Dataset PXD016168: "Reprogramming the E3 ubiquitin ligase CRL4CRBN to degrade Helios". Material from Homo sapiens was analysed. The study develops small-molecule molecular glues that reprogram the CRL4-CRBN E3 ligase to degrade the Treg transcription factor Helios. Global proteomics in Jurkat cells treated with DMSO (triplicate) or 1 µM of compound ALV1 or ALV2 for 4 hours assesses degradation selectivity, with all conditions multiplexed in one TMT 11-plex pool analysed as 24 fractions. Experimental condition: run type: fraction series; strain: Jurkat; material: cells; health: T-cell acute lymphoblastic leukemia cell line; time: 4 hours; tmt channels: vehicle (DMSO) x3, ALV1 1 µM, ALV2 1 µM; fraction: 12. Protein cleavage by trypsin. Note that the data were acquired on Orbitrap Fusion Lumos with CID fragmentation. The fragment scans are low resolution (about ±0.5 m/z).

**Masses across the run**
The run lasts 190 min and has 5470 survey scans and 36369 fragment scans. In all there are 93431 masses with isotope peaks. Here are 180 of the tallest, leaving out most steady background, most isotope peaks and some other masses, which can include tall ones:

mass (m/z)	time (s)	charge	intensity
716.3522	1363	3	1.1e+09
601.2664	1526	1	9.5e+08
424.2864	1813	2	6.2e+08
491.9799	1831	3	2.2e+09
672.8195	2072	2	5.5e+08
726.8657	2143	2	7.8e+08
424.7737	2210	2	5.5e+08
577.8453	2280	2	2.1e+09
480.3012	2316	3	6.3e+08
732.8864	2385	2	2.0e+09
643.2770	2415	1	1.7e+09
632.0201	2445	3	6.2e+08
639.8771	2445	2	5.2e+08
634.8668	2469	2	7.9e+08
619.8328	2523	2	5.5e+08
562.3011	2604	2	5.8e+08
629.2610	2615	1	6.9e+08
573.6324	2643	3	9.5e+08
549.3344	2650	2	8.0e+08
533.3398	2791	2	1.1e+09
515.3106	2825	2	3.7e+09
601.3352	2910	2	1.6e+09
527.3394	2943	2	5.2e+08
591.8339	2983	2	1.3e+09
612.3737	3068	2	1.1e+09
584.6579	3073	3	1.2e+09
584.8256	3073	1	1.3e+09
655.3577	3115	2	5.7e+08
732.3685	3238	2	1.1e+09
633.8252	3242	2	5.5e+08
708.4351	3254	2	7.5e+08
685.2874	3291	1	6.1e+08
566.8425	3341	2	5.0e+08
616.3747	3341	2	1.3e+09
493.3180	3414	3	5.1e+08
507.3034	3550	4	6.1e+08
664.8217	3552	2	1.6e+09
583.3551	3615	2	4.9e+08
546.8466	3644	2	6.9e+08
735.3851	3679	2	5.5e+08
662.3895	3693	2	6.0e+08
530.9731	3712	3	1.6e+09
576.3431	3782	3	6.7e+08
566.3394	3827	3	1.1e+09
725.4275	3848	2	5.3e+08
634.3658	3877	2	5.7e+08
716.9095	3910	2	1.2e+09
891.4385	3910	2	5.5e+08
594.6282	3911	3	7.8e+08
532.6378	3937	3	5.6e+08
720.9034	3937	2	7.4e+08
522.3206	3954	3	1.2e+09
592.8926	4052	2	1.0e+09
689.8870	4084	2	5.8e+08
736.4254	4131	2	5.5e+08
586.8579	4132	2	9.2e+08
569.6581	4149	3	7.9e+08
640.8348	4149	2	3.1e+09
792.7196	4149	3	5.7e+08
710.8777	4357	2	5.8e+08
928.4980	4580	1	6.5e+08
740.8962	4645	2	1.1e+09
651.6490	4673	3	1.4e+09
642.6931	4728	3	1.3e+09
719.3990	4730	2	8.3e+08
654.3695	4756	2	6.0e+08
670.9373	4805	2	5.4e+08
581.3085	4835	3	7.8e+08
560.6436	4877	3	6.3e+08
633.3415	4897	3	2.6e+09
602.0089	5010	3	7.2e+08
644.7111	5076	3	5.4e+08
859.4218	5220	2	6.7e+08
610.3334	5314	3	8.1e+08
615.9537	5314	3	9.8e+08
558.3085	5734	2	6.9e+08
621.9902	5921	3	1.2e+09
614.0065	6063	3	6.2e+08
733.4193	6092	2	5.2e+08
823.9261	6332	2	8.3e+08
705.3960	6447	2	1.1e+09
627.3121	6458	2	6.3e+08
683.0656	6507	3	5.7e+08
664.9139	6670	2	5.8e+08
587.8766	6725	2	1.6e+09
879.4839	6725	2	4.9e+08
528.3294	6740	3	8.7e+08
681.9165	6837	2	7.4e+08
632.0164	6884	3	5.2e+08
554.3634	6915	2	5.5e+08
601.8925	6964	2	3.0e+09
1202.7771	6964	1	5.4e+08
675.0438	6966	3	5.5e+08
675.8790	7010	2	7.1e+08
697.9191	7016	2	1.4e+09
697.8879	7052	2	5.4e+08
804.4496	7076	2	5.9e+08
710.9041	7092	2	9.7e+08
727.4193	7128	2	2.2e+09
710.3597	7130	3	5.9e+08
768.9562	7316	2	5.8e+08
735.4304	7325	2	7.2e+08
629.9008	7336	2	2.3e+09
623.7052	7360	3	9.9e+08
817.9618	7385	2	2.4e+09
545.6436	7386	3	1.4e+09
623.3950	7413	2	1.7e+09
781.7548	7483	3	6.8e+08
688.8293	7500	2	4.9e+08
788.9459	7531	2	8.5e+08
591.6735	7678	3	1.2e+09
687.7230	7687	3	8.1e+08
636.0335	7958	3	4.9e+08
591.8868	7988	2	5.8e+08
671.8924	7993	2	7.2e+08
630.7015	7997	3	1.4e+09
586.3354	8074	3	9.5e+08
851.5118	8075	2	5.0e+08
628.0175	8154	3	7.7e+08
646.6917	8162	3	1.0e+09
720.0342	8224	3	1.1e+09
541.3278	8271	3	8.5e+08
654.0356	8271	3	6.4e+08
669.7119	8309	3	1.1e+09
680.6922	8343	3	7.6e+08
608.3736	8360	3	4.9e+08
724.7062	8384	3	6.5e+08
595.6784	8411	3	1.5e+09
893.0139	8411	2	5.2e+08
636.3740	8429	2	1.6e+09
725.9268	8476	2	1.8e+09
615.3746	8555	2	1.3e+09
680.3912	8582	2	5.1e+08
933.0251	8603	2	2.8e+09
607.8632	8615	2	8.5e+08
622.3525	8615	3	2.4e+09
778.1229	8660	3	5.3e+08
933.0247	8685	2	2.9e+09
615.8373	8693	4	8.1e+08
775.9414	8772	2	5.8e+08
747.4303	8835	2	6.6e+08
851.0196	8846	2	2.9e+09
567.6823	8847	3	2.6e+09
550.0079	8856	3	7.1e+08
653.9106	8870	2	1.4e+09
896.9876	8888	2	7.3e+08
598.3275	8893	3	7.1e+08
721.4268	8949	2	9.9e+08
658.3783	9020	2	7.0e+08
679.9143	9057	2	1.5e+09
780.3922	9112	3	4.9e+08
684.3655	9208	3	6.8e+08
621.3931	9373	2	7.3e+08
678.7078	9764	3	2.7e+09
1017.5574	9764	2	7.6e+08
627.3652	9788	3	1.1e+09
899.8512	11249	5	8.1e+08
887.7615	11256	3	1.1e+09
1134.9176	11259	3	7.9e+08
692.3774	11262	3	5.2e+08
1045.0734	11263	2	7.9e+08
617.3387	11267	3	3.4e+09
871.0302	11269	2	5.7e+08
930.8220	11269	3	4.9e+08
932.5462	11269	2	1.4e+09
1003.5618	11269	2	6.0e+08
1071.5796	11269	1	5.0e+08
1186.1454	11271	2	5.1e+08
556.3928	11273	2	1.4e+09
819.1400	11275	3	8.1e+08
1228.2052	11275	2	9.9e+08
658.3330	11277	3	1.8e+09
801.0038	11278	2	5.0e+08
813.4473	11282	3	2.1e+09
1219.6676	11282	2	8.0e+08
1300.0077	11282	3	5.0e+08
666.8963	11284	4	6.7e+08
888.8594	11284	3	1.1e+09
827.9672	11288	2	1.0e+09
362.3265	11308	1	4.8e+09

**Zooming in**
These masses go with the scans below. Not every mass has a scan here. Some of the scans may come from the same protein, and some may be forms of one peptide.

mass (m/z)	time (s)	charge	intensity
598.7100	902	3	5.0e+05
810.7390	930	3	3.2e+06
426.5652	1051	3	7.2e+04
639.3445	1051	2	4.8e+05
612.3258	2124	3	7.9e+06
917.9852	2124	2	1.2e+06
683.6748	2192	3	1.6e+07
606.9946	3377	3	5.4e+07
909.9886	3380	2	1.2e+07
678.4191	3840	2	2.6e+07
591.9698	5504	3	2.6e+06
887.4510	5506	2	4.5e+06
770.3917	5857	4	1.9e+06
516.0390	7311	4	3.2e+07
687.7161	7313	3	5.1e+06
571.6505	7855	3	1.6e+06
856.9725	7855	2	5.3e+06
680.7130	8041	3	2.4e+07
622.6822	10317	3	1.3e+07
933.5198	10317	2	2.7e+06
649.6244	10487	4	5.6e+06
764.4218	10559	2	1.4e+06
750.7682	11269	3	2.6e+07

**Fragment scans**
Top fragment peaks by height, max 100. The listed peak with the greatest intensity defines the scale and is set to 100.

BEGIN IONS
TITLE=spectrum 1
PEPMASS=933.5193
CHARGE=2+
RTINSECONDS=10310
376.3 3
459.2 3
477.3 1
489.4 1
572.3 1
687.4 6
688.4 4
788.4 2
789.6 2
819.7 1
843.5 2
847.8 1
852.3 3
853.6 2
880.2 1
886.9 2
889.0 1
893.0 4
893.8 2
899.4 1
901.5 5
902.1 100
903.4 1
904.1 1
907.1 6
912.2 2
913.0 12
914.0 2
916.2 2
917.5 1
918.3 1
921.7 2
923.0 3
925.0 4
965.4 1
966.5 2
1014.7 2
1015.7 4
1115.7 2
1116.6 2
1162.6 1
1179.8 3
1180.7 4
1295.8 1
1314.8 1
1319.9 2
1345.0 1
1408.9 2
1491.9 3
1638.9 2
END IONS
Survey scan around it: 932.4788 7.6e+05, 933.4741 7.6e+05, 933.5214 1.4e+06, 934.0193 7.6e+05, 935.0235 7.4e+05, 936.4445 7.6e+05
Suggested sequence: (tmt)-NDLDTLLSM(ox)EIK(tmt) 0.90
Marked peaks:
ion	m/z
y1	376.3
b2	459.2
y2	489.4
b4	687.4
b4+i	688.4
b5	788.4
b6	901.5
b7	1014.7
y8	1179.8

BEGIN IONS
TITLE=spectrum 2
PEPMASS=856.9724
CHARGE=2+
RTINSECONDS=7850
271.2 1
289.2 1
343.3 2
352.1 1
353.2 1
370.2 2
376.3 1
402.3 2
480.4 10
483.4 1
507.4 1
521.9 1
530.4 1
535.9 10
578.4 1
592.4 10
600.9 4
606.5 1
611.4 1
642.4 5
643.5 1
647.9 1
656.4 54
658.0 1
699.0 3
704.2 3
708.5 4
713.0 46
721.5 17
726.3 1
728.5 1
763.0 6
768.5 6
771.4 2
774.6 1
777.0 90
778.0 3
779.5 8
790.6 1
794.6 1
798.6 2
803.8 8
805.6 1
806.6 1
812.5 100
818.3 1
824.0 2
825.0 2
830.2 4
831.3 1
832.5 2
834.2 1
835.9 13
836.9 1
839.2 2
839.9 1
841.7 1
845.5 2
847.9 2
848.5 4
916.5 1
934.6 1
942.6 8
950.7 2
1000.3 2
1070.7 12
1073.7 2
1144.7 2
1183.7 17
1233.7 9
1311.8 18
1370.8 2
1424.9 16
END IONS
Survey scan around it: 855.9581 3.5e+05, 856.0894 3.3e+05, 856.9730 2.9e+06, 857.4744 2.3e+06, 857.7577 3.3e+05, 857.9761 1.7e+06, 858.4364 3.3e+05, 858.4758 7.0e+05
Suggested sequence: (tmt)-IHPMAYQLQLQAA 0.99
Marked peaks:
ion	m/z
b1	343.3
y4	402.3
b2	480.4
b7(2+)	535.9
b8(2+)	592.4
b9(2+)	656.4
b4	708.5
b10(2+)	713.0
b11(2+)	777.0
b5	779.5
b12(2+)	812.5
b6	942.6
b7	1070.7
b8	1183.7
y11	1233.7
b9	1311.8
b10	1424.9

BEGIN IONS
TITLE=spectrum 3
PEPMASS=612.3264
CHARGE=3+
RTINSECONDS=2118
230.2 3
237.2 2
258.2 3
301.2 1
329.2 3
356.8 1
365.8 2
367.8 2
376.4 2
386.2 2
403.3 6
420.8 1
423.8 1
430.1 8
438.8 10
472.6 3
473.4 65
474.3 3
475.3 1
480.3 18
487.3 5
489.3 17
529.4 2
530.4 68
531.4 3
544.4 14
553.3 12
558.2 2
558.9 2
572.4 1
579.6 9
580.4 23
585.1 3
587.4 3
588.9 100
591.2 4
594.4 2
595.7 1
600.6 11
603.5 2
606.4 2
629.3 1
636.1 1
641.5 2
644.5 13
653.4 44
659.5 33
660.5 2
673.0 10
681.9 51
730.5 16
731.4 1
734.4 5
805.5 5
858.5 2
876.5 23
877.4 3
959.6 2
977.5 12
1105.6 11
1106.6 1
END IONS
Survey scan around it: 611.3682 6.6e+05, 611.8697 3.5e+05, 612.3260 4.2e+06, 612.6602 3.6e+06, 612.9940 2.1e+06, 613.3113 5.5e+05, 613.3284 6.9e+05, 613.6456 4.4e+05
Suggested sequence: (tmt)-EEVM(ox)AATQAEGPK(tmt) 0.99
Marked peaks:
ion	m/z
y2(2+)	237.2
y1	376.4
b5(2+)	403.3
y6(2+) or b6-H2O(2+)	430.1
b6(2+)	438.8
y2	473.4
y2+i	474.3
y7(2+) or b7-H2O(2+)	480.3
b7(2+)	489.3
y3	530.4
y3+i	531.4
b8-H2O(2+)	544.4
b8(2+)	553.3
b3	587.4
b9(2+)	588.9
prec-H2O(3+)	606.4
y4-H2O	641.5
b10-H2O(2+)	644.5
b10(2+)	653.4
y4	659.5
y4+i	660.5
b11-H2O(2+)	673.0
b11(2+)	681.9
y5	730.5
y5+i	731.4
b4	734.4
b5	805.5
y6	858.5
b6	876.5
b6+i	877.4
y7	959.6
b7	977.5
b8	1105.6
b8+i	1106.6

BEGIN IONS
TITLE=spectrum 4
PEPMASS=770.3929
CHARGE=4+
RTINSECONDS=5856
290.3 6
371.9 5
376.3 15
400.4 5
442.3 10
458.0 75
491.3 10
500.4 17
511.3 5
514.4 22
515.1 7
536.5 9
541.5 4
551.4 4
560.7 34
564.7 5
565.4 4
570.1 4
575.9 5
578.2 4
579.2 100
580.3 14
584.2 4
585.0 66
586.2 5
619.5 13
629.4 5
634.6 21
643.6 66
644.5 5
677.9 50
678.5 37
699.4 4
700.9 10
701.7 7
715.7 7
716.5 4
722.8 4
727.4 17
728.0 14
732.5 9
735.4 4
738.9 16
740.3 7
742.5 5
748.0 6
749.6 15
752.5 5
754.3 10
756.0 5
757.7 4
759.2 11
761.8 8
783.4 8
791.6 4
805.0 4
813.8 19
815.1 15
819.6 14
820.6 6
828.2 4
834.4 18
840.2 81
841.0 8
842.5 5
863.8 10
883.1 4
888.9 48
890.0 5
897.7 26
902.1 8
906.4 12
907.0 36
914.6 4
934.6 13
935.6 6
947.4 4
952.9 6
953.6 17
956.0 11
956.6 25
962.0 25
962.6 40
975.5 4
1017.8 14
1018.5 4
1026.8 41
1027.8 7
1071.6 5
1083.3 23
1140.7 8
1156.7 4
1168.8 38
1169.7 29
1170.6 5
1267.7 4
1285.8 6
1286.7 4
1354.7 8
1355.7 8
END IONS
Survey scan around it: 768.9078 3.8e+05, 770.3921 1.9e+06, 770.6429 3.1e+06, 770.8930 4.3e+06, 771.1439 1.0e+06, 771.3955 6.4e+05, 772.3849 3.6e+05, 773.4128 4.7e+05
Suggested sequence: (tmt)-VLHYGDLEES(fo)PQGEVPHDSLQDK(tmt) 0.90
Marked peaks:
ion	m/z
y1	376.3
b2	442.3
b6(2+)	458.0
y2	491.3
b7(2+)	514.4
y7(2+)	536.5
a3	551.4
y13(3+)	560.7
b8(2+) or b3	579.2
y8(2+)	585.0
y3	619.5
b9(2+)	643.6
b10(2+)	700.9
y11(2+)	727.4
y4	732.5
b4	742.5
b11(2+)	749.6
b18(3+)	754.3
y12(2+)	791.6
b12(2+)	813.8
y5	819.6
y5+i	820.6
y20(3+)	834.4
y13(2+)	840.2
y14(2+) or b14-H2O(2+)	897.7
b14(2+)	906.4
b6	914.6
y6	934.6
y6+i	935.6
b15(2+)	956.0
y15(2+)	962.0
y16(2+)	1026.8
y7	1071.6
y17(2+)	1083.3
y18(2+)	1140.7
b8	1156.7
y8	1168.8
y8+i	1169.7

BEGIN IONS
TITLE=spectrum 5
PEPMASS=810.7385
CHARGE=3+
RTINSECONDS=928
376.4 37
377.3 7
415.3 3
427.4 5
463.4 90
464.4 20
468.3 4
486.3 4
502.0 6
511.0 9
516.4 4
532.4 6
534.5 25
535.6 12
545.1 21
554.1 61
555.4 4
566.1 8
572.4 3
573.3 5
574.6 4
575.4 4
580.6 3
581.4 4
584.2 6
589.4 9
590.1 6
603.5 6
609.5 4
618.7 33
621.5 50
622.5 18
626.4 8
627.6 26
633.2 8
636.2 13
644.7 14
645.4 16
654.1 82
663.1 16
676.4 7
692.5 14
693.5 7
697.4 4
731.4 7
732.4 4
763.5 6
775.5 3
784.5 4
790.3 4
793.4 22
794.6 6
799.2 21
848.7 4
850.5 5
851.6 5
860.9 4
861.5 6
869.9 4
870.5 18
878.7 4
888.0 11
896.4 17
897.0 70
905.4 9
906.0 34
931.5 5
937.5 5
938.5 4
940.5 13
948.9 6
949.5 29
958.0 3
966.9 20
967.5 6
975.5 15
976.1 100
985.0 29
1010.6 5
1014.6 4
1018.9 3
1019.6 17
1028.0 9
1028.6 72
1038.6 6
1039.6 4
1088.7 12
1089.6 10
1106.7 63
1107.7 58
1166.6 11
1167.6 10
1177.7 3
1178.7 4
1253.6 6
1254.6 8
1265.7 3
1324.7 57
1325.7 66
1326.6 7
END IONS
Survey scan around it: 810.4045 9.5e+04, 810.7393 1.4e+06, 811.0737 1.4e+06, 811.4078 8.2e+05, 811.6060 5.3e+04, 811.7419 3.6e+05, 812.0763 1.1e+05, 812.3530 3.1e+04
Suggested sequence: (tmt)-SSQGSSSSTQSAPSETASASK(tmt) 0.99
Marked peaks:
ion	m/z
y1	376.4
y1+i	377.3
y2	463.4
y2+i	464.4
y3-H2O	516.4
b3	532.4
y3	534.5
y3+i	535.6
y9(2+)	554.1
b4-NH3	572.4
b4 or y10(2+)	589.4
y4-H2O	603.5
b11-H2O(2+)	618.7
y4	621.5
y4+i	622.5
b11(2+)	627.6
b12-H2O(2+)	654.1
b12(2+)	663.1
b5	676.4
y5	692.5
y5+i	693.5
b6	763.5
y6	793.4
y6+i	794.6
b7	850.5
b17-H2O(2+)	896.4
b17(2+)	905.4
b8	937.5
b8+i	938.5
b19-H2O(2+)	975.5
b19(2+)	985.0
b20(2+)	1028.0
b9	1038.6
b9+i	1039.6
y9-H2O	1088.7
y9	1106.7
b10	1166.6
b10+i	1167.6
y10	1177.7
b11	1253.6
b12	1324.7

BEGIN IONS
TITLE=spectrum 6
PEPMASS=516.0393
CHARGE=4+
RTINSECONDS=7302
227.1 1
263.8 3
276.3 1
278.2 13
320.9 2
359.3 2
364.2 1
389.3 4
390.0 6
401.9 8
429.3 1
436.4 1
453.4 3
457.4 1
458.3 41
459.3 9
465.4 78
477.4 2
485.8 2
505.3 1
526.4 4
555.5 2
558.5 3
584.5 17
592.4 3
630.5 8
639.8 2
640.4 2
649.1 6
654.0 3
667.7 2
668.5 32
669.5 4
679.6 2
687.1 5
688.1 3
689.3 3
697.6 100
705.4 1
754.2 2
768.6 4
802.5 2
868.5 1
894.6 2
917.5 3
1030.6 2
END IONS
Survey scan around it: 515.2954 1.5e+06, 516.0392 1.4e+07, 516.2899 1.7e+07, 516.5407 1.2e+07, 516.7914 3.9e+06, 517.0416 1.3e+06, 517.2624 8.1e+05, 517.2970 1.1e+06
Suggested sequence: (tmt)-EVPIPEHIDIYHLTR 0.99
Marked peaks:
ion	m/z
y4(2+)	263.8
b3(2+)	278.2
b1	359.3
y3	389.3
y6(2+)	401.9
b2	458.3
y11(3+)	465.4
y4	526.4
b3	555.5
y9(2+)	584.5
b9(2+)	630.5
y10(2+)	649.1
b4	668.5
b4+i	669.5
b10(2+)	687.1
y11(2+)	697.6
y12(2+)	754.2
b11(2+)	768.6
b6	894.6
y7	917.5
y8	1030.6

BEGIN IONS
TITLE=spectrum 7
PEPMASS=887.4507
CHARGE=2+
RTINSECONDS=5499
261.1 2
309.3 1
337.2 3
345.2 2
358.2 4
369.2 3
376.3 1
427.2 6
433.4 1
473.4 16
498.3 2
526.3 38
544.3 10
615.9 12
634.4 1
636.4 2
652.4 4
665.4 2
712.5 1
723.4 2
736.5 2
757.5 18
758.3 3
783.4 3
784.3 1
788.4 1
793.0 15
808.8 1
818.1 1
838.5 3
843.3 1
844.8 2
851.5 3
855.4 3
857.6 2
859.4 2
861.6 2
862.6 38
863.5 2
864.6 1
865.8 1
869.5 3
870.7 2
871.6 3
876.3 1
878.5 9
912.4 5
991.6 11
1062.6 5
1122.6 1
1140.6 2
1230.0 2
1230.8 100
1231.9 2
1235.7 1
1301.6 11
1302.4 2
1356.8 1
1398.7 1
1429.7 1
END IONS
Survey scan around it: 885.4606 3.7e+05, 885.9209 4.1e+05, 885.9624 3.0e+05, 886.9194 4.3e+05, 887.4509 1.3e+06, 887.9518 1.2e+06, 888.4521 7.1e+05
Suggested sequence: (ac)-M(ox)APSVPAAEPEYPK(tmt) 0.99
Marked peaks:
ion	m/z
b3	358.2
b4-H2O	427.2
y2	473.4
b5-H2O	526.3
b5	544.3
y9(2+)	615.9
y3	636.4
y12(2+)	757.5
b8	783.4
b8+i	784.3
y13(2+)	793.0
y5	862.6
y5+i	863.5
prec-H2O(2+)	878.5
b9	912.4
y6	991.6
y7	1062.6
y9	1230.8
y9+i	1231.9
b12	1301.6
b12+i	1302.4

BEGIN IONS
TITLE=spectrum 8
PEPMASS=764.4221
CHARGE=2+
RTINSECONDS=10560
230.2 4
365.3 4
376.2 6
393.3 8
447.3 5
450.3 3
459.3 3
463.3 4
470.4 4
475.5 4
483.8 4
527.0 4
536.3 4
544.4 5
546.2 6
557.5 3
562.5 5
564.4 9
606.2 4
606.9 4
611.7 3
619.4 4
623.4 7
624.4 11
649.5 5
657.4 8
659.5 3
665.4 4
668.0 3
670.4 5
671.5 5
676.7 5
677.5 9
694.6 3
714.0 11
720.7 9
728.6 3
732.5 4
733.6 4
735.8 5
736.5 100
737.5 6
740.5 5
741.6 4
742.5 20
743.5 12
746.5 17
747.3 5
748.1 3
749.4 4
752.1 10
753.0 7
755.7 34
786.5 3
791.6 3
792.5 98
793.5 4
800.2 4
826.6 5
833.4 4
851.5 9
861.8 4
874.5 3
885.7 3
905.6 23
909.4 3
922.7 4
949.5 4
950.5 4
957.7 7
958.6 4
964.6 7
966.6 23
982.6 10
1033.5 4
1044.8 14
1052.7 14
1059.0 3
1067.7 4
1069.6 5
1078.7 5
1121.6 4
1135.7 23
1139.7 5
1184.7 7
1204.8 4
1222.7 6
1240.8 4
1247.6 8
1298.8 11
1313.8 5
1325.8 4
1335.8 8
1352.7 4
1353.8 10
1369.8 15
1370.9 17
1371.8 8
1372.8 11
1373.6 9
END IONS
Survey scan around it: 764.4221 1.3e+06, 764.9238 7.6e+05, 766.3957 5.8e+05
Suggested sequence: (tmt)-YGNLDIFSTLR 0.99
Marked peaks:
ion	m/z
a1	365.3
b1	393.3
b2	450.3
a3	536.3
b3	564.4
y5	623.4
a4	649.5
b4	677.5
y6	736.5
y6+i	737.5
prec-H2O(2+)	755.7
b5	792.5
b5+i	793.5
y7-H2O	833.4
y7	851.5
b6	905.6
y8	964.6
b7	1052.7
y9	1078.7
b8-H2O	1121.6
y10	1135.7
b8	1139.7
b9-H2O	1222.7
b9	1240.8
a10	1325.8
b10-H2O	1335.8
b10	1353.8

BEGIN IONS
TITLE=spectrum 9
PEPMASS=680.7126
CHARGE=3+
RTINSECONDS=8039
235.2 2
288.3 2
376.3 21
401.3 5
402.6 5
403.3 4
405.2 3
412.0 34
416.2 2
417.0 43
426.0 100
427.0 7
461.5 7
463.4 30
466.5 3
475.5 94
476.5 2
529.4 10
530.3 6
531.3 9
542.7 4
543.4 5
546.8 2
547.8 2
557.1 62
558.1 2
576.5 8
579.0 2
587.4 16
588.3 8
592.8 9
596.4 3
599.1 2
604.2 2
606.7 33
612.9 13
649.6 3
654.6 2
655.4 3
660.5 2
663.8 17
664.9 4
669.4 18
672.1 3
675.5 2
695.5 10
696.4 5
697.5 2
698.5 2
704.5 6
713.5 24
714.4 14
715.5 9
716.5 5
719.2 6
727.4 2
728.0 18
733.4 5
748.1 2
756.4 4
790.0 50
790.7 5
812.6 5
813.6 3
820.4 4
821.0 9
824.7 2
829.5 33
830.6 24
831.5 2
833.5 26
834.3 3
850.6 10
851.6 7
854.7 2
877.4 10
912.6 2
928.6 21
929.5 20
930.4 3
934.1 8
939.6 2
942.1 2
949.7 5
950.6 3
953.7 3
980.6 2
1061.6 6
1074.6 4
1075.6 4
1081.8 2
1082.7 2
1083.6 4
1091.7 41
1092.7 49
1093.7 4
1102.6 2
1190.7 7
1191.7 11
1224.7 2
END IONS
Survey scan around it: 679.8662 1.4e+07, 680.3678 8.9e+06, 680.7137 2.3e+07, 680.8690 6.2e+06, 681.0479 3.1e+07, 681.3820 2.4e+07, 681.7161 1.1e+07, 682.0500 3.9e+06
Suggested sequence: (tmt)-WLPSHVYVNQGEILR 0.99
Marked peaks:
ion	m/z
y2	288.3
y3	401.3
b5(2+)	426.0
b6(2+)	475.5
b2	529.4
b7(2+)	557.1
y5	587.4
y5+i	588.3
b8(2+)	606.7
b4-H2O	695.5
b4-H2O+i	696.4
b4	713.5
b4+i	714.4
y6	715.5
y6+i	716.5
b12(2+)	820.4
y7	829.5
b5-NH3	833.5
b5	850.6
b13(2+)	877.4
y8	928.6
b6	949.7
b6+i	950.6
y9-NH3	1074.6
y9	1091.7
y10	1190.7

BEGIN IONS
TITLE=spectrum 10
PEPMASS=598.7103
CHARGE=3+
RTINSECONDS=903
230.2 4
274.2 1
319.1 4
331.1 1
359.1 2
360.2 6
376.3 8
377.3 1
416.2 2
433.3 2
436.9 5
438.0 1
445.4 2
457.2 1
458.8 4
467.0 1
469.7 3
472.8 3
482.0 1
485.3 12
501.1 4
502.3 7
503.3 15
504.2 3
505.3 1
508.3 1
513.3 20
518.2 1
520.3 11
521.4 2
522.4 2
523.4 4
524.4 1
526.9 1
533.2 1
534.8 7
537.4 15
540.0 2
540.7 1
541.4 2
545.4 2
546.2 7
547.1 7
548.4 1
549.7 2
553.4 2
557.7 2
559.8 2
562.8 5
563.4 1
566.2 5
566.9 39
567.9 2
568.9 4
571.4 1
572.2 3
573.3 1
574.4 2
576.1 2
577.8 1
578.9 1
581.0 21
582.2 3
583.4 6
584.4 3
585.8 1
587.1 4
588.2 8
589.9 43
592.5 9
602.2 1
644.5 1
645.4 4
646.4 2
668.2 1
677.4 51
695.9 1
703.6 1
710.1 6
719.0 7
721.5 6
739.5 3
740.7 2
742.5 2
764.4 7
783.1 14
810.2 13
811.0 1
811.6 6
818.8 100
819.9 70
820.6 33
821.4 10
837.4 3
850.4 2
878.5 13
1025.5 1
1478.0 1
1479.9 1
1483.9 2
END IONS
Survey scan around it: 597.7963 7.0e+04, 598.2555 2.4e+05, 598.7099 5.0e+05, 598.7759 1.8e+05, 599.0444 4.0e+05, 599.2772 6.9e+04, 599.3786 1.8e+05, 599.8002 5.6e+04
Suggested sequence: no confident match

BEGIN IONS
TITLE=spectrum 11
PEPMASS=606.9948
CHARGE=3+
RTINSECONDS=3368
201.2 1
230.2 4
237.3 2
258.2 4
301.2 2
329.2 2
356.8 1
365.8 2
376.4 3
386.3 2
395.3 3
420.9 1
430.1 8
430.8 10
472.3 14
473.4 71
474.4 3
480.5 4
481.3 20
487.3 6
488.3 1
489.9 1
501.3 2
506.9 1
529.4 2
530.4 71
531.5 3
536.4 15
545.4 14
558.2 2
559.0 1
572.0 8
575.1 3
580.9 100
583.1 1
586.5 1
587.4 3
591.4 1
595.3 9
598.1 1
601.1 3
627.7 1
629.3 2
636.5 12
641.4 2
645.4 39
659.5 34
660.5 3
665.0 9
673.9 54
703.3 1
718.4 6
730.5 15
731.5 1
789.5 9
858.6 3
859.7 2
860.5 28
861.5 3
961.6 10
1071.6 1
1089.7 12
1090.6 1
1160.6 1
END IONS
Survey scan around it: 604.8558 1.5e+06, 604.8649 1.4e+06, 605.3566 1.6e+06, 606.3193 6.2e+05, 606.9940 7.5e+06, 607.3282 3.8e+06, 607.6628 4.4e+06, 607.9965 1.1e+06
Compared with scan 3, this peptide measures about 15.99 Da lighter. The peaks in common include that scan's b3, y1, y2, y2(2+), y3, y4, y5 and y6. Shifted by that mass, divided by the ion's charge: that scan's b4 to 718.4, b5 to 789.5, b5(2+) to 395.3, b6 to 860.5, b6(2+) to 430.8.
Suggested sequence: (tmt)-EEVMAATQAEGPK(tmt) 0.99
Marked peaks:
ion	m/z
y2(2+)	237.3
y5(2+)	365.8
y1	376.4
b5(2+)	395.3
y6(2+)	430.1
b6(2+)	430.8
b7-H2O(2+)	472.3
y2	473.4
y2+i	474.4
y7(2+)	480.5
b7(2+)	481.3
y3	530.4
y3+i	531.5
b8-H2O(2+)	536.4
b8(2+)	545.4
b9-H2O(2+)	572.0
b9(2+)	580.9
b3	587.4
prec-H2O(3+)	601.1
b10-H2O(2+)	636.5
y4-H2O	641.4
b10(2+)	645.4
y4	659.5
y4+i	660.5
b11-H2O(2+)	665.0
b11(2+)	673.9
b4	718.4
y5	730.5
y5+i	731.5
b5	789.5
y6	858.6
y6+i	859.7
b6	860.5
b6+i	861.5
b7	961.6
b8	1089.7
b8+i	1090.6
b9	1160.6

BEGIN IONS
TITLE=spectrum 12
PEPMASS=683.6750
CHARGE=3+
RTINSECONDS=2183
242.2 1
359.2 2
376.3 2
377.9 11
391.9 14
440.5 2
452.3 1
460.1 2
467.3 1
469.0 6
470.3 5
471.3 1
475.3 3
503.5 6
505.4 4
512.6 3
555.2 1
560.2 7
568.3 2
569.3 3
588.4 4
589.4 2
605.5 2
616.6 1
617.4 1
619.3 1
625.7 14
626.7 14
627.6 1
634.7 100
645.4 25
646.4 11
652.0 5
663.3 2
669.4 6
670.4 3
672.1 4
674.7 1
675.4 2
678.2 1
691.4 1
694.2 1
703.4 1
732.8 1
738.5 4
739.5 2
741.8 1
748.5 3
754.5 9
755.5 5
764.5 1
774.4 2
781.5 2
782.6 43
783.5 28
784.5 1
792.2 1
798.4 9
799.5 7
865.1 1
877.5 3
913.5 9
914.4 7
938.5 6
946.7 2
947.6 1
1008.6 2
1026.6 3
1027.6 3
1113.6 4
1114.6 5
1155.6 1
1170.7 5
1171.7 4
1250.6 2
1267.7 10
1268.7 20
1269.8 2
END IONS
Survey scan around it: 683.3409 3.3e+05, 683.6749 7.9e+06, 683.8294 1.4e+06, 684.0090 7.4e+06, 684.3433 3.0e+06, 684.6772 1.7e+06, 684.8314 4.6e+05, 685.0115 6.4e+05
Suggested sequence: (tmt)-SGTLGHPGSLDETTYER 0.99
Marked peaks:
ion	m/z
b6(2+)	391.9
b3	475.3
b9-H2O(2+)	503.5
y4	568.3
b4	588.4
b4+i	589.4
y11(2+)	634.7
b5	645.4
b5+i	646.4
y5	669.4
y5+i	670.4
a6	754.5
y6-NH3	781.5
b6	782.6
b6+i	783.5
y6	798.4
y7	913.5
y8-H2O	1008.6
y8	1026.6
y9	1113.6
y10	1170.7
y11	1267.7

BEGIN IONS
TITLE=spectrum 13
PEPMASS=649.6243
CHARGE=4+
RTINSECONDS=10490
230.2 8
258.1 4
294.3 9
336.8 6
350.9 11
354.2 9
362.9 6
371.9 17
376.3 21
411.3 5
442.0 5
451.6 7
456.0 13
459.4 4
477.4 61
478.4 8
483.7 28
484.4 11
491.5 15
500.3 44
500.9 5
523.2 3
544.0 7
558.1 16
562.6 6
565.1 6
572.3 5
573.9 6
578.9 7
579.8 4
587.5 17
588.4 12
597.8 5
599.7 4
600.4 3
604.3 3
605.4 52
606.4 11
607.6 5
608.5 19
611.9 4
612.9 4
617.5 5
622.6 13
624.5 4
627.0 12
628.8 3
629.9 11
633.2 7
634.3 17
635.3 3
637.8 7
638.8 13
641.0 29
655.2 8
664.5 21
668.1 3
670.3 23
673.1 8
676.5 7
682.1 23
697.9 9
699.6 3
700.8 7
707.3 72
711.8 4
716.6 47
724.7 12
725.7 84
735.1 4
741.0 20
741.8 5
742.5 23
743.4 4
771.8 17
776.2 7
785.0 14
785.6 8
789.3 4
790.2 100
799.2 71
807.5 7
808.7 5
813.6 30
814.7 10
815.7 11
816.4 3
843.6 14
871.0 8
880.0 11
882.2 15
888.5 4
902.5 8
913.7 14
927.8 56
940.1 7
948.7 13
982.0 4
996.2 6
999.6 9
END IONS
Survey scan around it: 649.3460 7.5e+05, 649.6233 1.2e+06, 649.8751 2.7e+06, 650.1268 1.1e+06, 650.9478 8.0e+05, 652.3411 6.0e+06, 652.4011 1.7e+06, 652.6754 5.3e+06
Suggested sequence: (tmt)-K(tmt)LPLGFTFSFPC(cam)HQTK(tmt) 0.99
Marked peaks:
ion	m/z
b1(2+)	294.3
b2(2+)	350.9
y4(2+)	371.9
y1	376.3
b4(2+)	456.0
y2-H2O	459.4
y2	477.4
y2+i	478.4
y6(2+)	500.3
b6(2+)	558.1
b1	587.5
y3	605.4
y3+i	606.4
b7(2+) or y8-H2O(2+)	608.5
b8(2+) or y9-H2O(2+)	682.1
b14(3+)	707.3
b9-H2O(2+)	716.6
b9(2+)	725.7
y4	742.5
y4+i	743.4
b10-H2O(2+)	790.2
b10(2+)	799.2
y12(2+)	843.6
y5	902.5
b12(2+)	927.8
y14(2+)	948.7
y6	999.6

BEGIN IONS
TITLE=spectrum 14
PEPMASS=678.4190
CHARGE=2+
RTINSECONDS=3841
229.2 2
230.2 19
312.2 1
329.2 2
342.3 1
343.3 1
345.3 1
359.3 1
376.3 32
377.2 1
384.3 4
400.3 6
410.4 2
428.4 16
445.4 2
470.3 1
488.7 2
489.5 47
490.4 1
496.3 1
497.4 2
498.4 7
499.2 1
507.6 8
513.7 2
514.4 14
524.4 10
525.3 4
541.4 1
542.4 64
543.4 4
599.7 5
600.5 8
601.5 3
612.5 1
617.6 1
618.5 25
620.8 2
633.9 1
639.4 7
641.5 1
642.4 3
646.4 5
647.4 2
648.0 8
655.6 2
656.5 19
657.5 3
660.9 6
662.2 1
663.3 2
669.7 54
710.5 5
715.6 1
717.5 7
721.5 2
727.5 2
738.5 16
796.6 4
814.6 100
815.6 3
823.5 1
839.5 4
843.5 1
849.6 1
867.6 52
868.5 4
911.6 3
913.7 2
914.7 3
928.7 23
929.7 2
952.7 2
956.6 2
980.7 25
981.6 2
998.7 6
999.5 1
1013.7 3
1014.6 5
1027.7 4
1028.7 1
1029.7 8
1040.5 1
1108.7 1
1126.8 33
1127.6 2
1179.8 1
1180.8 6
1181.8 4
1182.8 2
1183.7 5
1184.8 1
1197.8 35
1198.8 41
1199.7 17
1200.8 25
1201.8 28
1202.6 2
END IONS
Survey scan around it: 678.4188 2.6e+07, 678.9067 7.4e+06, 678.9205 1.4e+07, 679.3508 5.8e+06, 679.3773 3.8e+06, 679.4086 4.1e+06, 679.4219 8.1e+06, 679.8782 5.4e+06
Suggested sequence: (tmt)-PTNPVEIK(tmt) 0.99
Marked peaks:
ion	m/z
y1	376.3
y1+i	377.2
a2	400.3
b2	428.4
y2	489.5
y2+i	490.4
a3	514.4
b3-H2O	524.4
b3	542.4
b3+i	543.4
y3-H2O	600.5
y3	618.5
b4	639.4
prec-H2O(2+)	669.7
a5	710.5
y4	717.5
b5-NH3	721.5
b5	738.5
y5-H2O	796.6
y5	814.6
y5+i	815.6
a6	839.5
b6	867.6
b6+i	868.5
y6-NH3	911.6
y6	928.7
y6+i	929.7
b7	980.7
b7+i	981.6
y7	1029.7

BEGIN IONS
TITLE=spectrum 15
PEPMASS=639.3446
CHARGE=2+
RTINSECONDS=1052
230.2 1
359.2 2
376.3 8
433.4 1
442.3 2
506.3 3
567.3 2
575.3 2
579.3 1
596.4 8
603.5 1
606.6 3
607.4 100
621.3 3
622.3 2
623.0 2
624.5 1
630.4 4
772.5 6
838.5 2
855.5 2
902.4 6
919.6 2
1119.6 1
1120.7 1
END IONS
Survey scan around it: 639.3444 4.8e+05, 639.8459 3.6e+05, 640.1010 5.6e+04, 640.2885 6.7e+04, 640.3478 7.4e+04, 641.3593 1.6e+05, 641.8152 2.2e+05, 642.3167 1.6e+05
Suggested sequence: (tmt)-EM(ox)PPSDK(tmt) 0.98
Marked peaks:
ion	m/z
y1	376.3
b2	506.3
a3	575.3
prec-H2O(2+)	630.4
y5	772.5

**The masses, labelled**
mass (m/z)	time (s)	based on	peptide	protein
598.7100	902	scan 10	no label	-
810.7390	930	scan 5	(tmt)-SSQGSSSSTQSAPSETASASK(tmt)	ZMYND8
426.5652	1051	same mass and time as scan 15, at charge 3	(tmt)-EM(ox)PPSDK(tmt)	ABCF2
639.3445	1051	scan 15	(tmt)-EM(ox)PPSDK(tmt)	ABCF2
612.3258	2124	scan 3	(tmt)-EEVM(ox)AATQAEGPK(tmt)	PPWD1
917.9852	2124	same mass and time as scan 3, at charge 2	(tmt)-EEVM(ox)AATQAEGPK(tmt)	PPWD1
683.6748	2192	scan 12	(tmt)-SGTLGHPGSLDETTYER	FXN
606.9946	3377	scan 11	(tmt)-EEVMAATQAEGPK(tmt)	PPWD1
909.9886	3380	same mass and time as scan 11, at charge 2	(tmt)-EEVMAATQAEGPK(tmt)	PPWD1
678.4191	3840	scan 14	(tmt)-PTNPVEIK(tmt)	ZMYND8
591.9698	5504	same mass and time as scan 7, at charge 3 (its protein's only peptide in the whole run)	(ac)-M(ox)APSVPAAEPEYPK(tmt)	AK2 (rests on one peptide)
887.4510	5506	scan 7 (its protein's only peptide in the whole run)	(ac)-M(ox)APSVPAAEPEYPK(tmt)	AK2 (rests on one peptide)
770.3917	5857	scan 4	(tmt)-VLHYGDLEES(fo)PQGEVPHDSLQDK(tmt)	ELMO1
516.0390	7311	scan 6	(tmt)-EVPIPEHIDIYHLTR	ABCF2
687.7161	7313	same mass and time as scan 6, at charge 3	(tmt)-EVPIPEHIDIYHLTR	ABCF2
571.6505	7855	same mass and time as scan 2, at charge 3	(tmt)-IHPMAYQLQLQAA	CSNK2B
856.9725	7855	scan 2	(tmt)-IHPMAYQLQLQAA	CSNK2B
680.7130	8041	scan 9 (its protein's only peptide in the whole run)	(tmt)-WLPSHVYVNQGEILR	PTOV1 (rests on one peptide)
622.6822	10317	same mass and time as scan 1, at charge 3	(tmt)-NDLDTLLSM(ox)EIK(tmt)	ELMO1
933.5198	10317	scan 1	(tmt)-NDLDTLLSM(ox)EIK(tmt)	ELMO1
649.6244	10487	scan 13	(tmt)-K(tmt)LPLGFTFSFPC(cam)HQTK(tmt)	HK2
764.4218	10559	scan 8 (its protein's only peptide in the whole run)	(tmt)-YGNLDIFSTLR	YME1L1 (rests on one peptide)
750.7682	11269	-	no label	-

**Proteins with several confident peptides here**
- Scans 1 and 4: 2 peptides of Engulfment and cell motility protein 1 (ELMO1, Q92556). These scans cover residues 585-607 and 684-695 of its 727 residues.
- Scans 5 and 14: 2 peptides of MYND-type zinc finger-containing chromatin reader ZMYND8 (ZMYND8, Q9ULU4). These scans cover residues 638-645 and 1085-1105 of its 1186 residues.
- Scans 6 and 15: 2 peptides of ATP-binding cassette sub-family F member 2 (ABCF2, Q9UG63). These scans cover residues 135-156 of its 623 residues.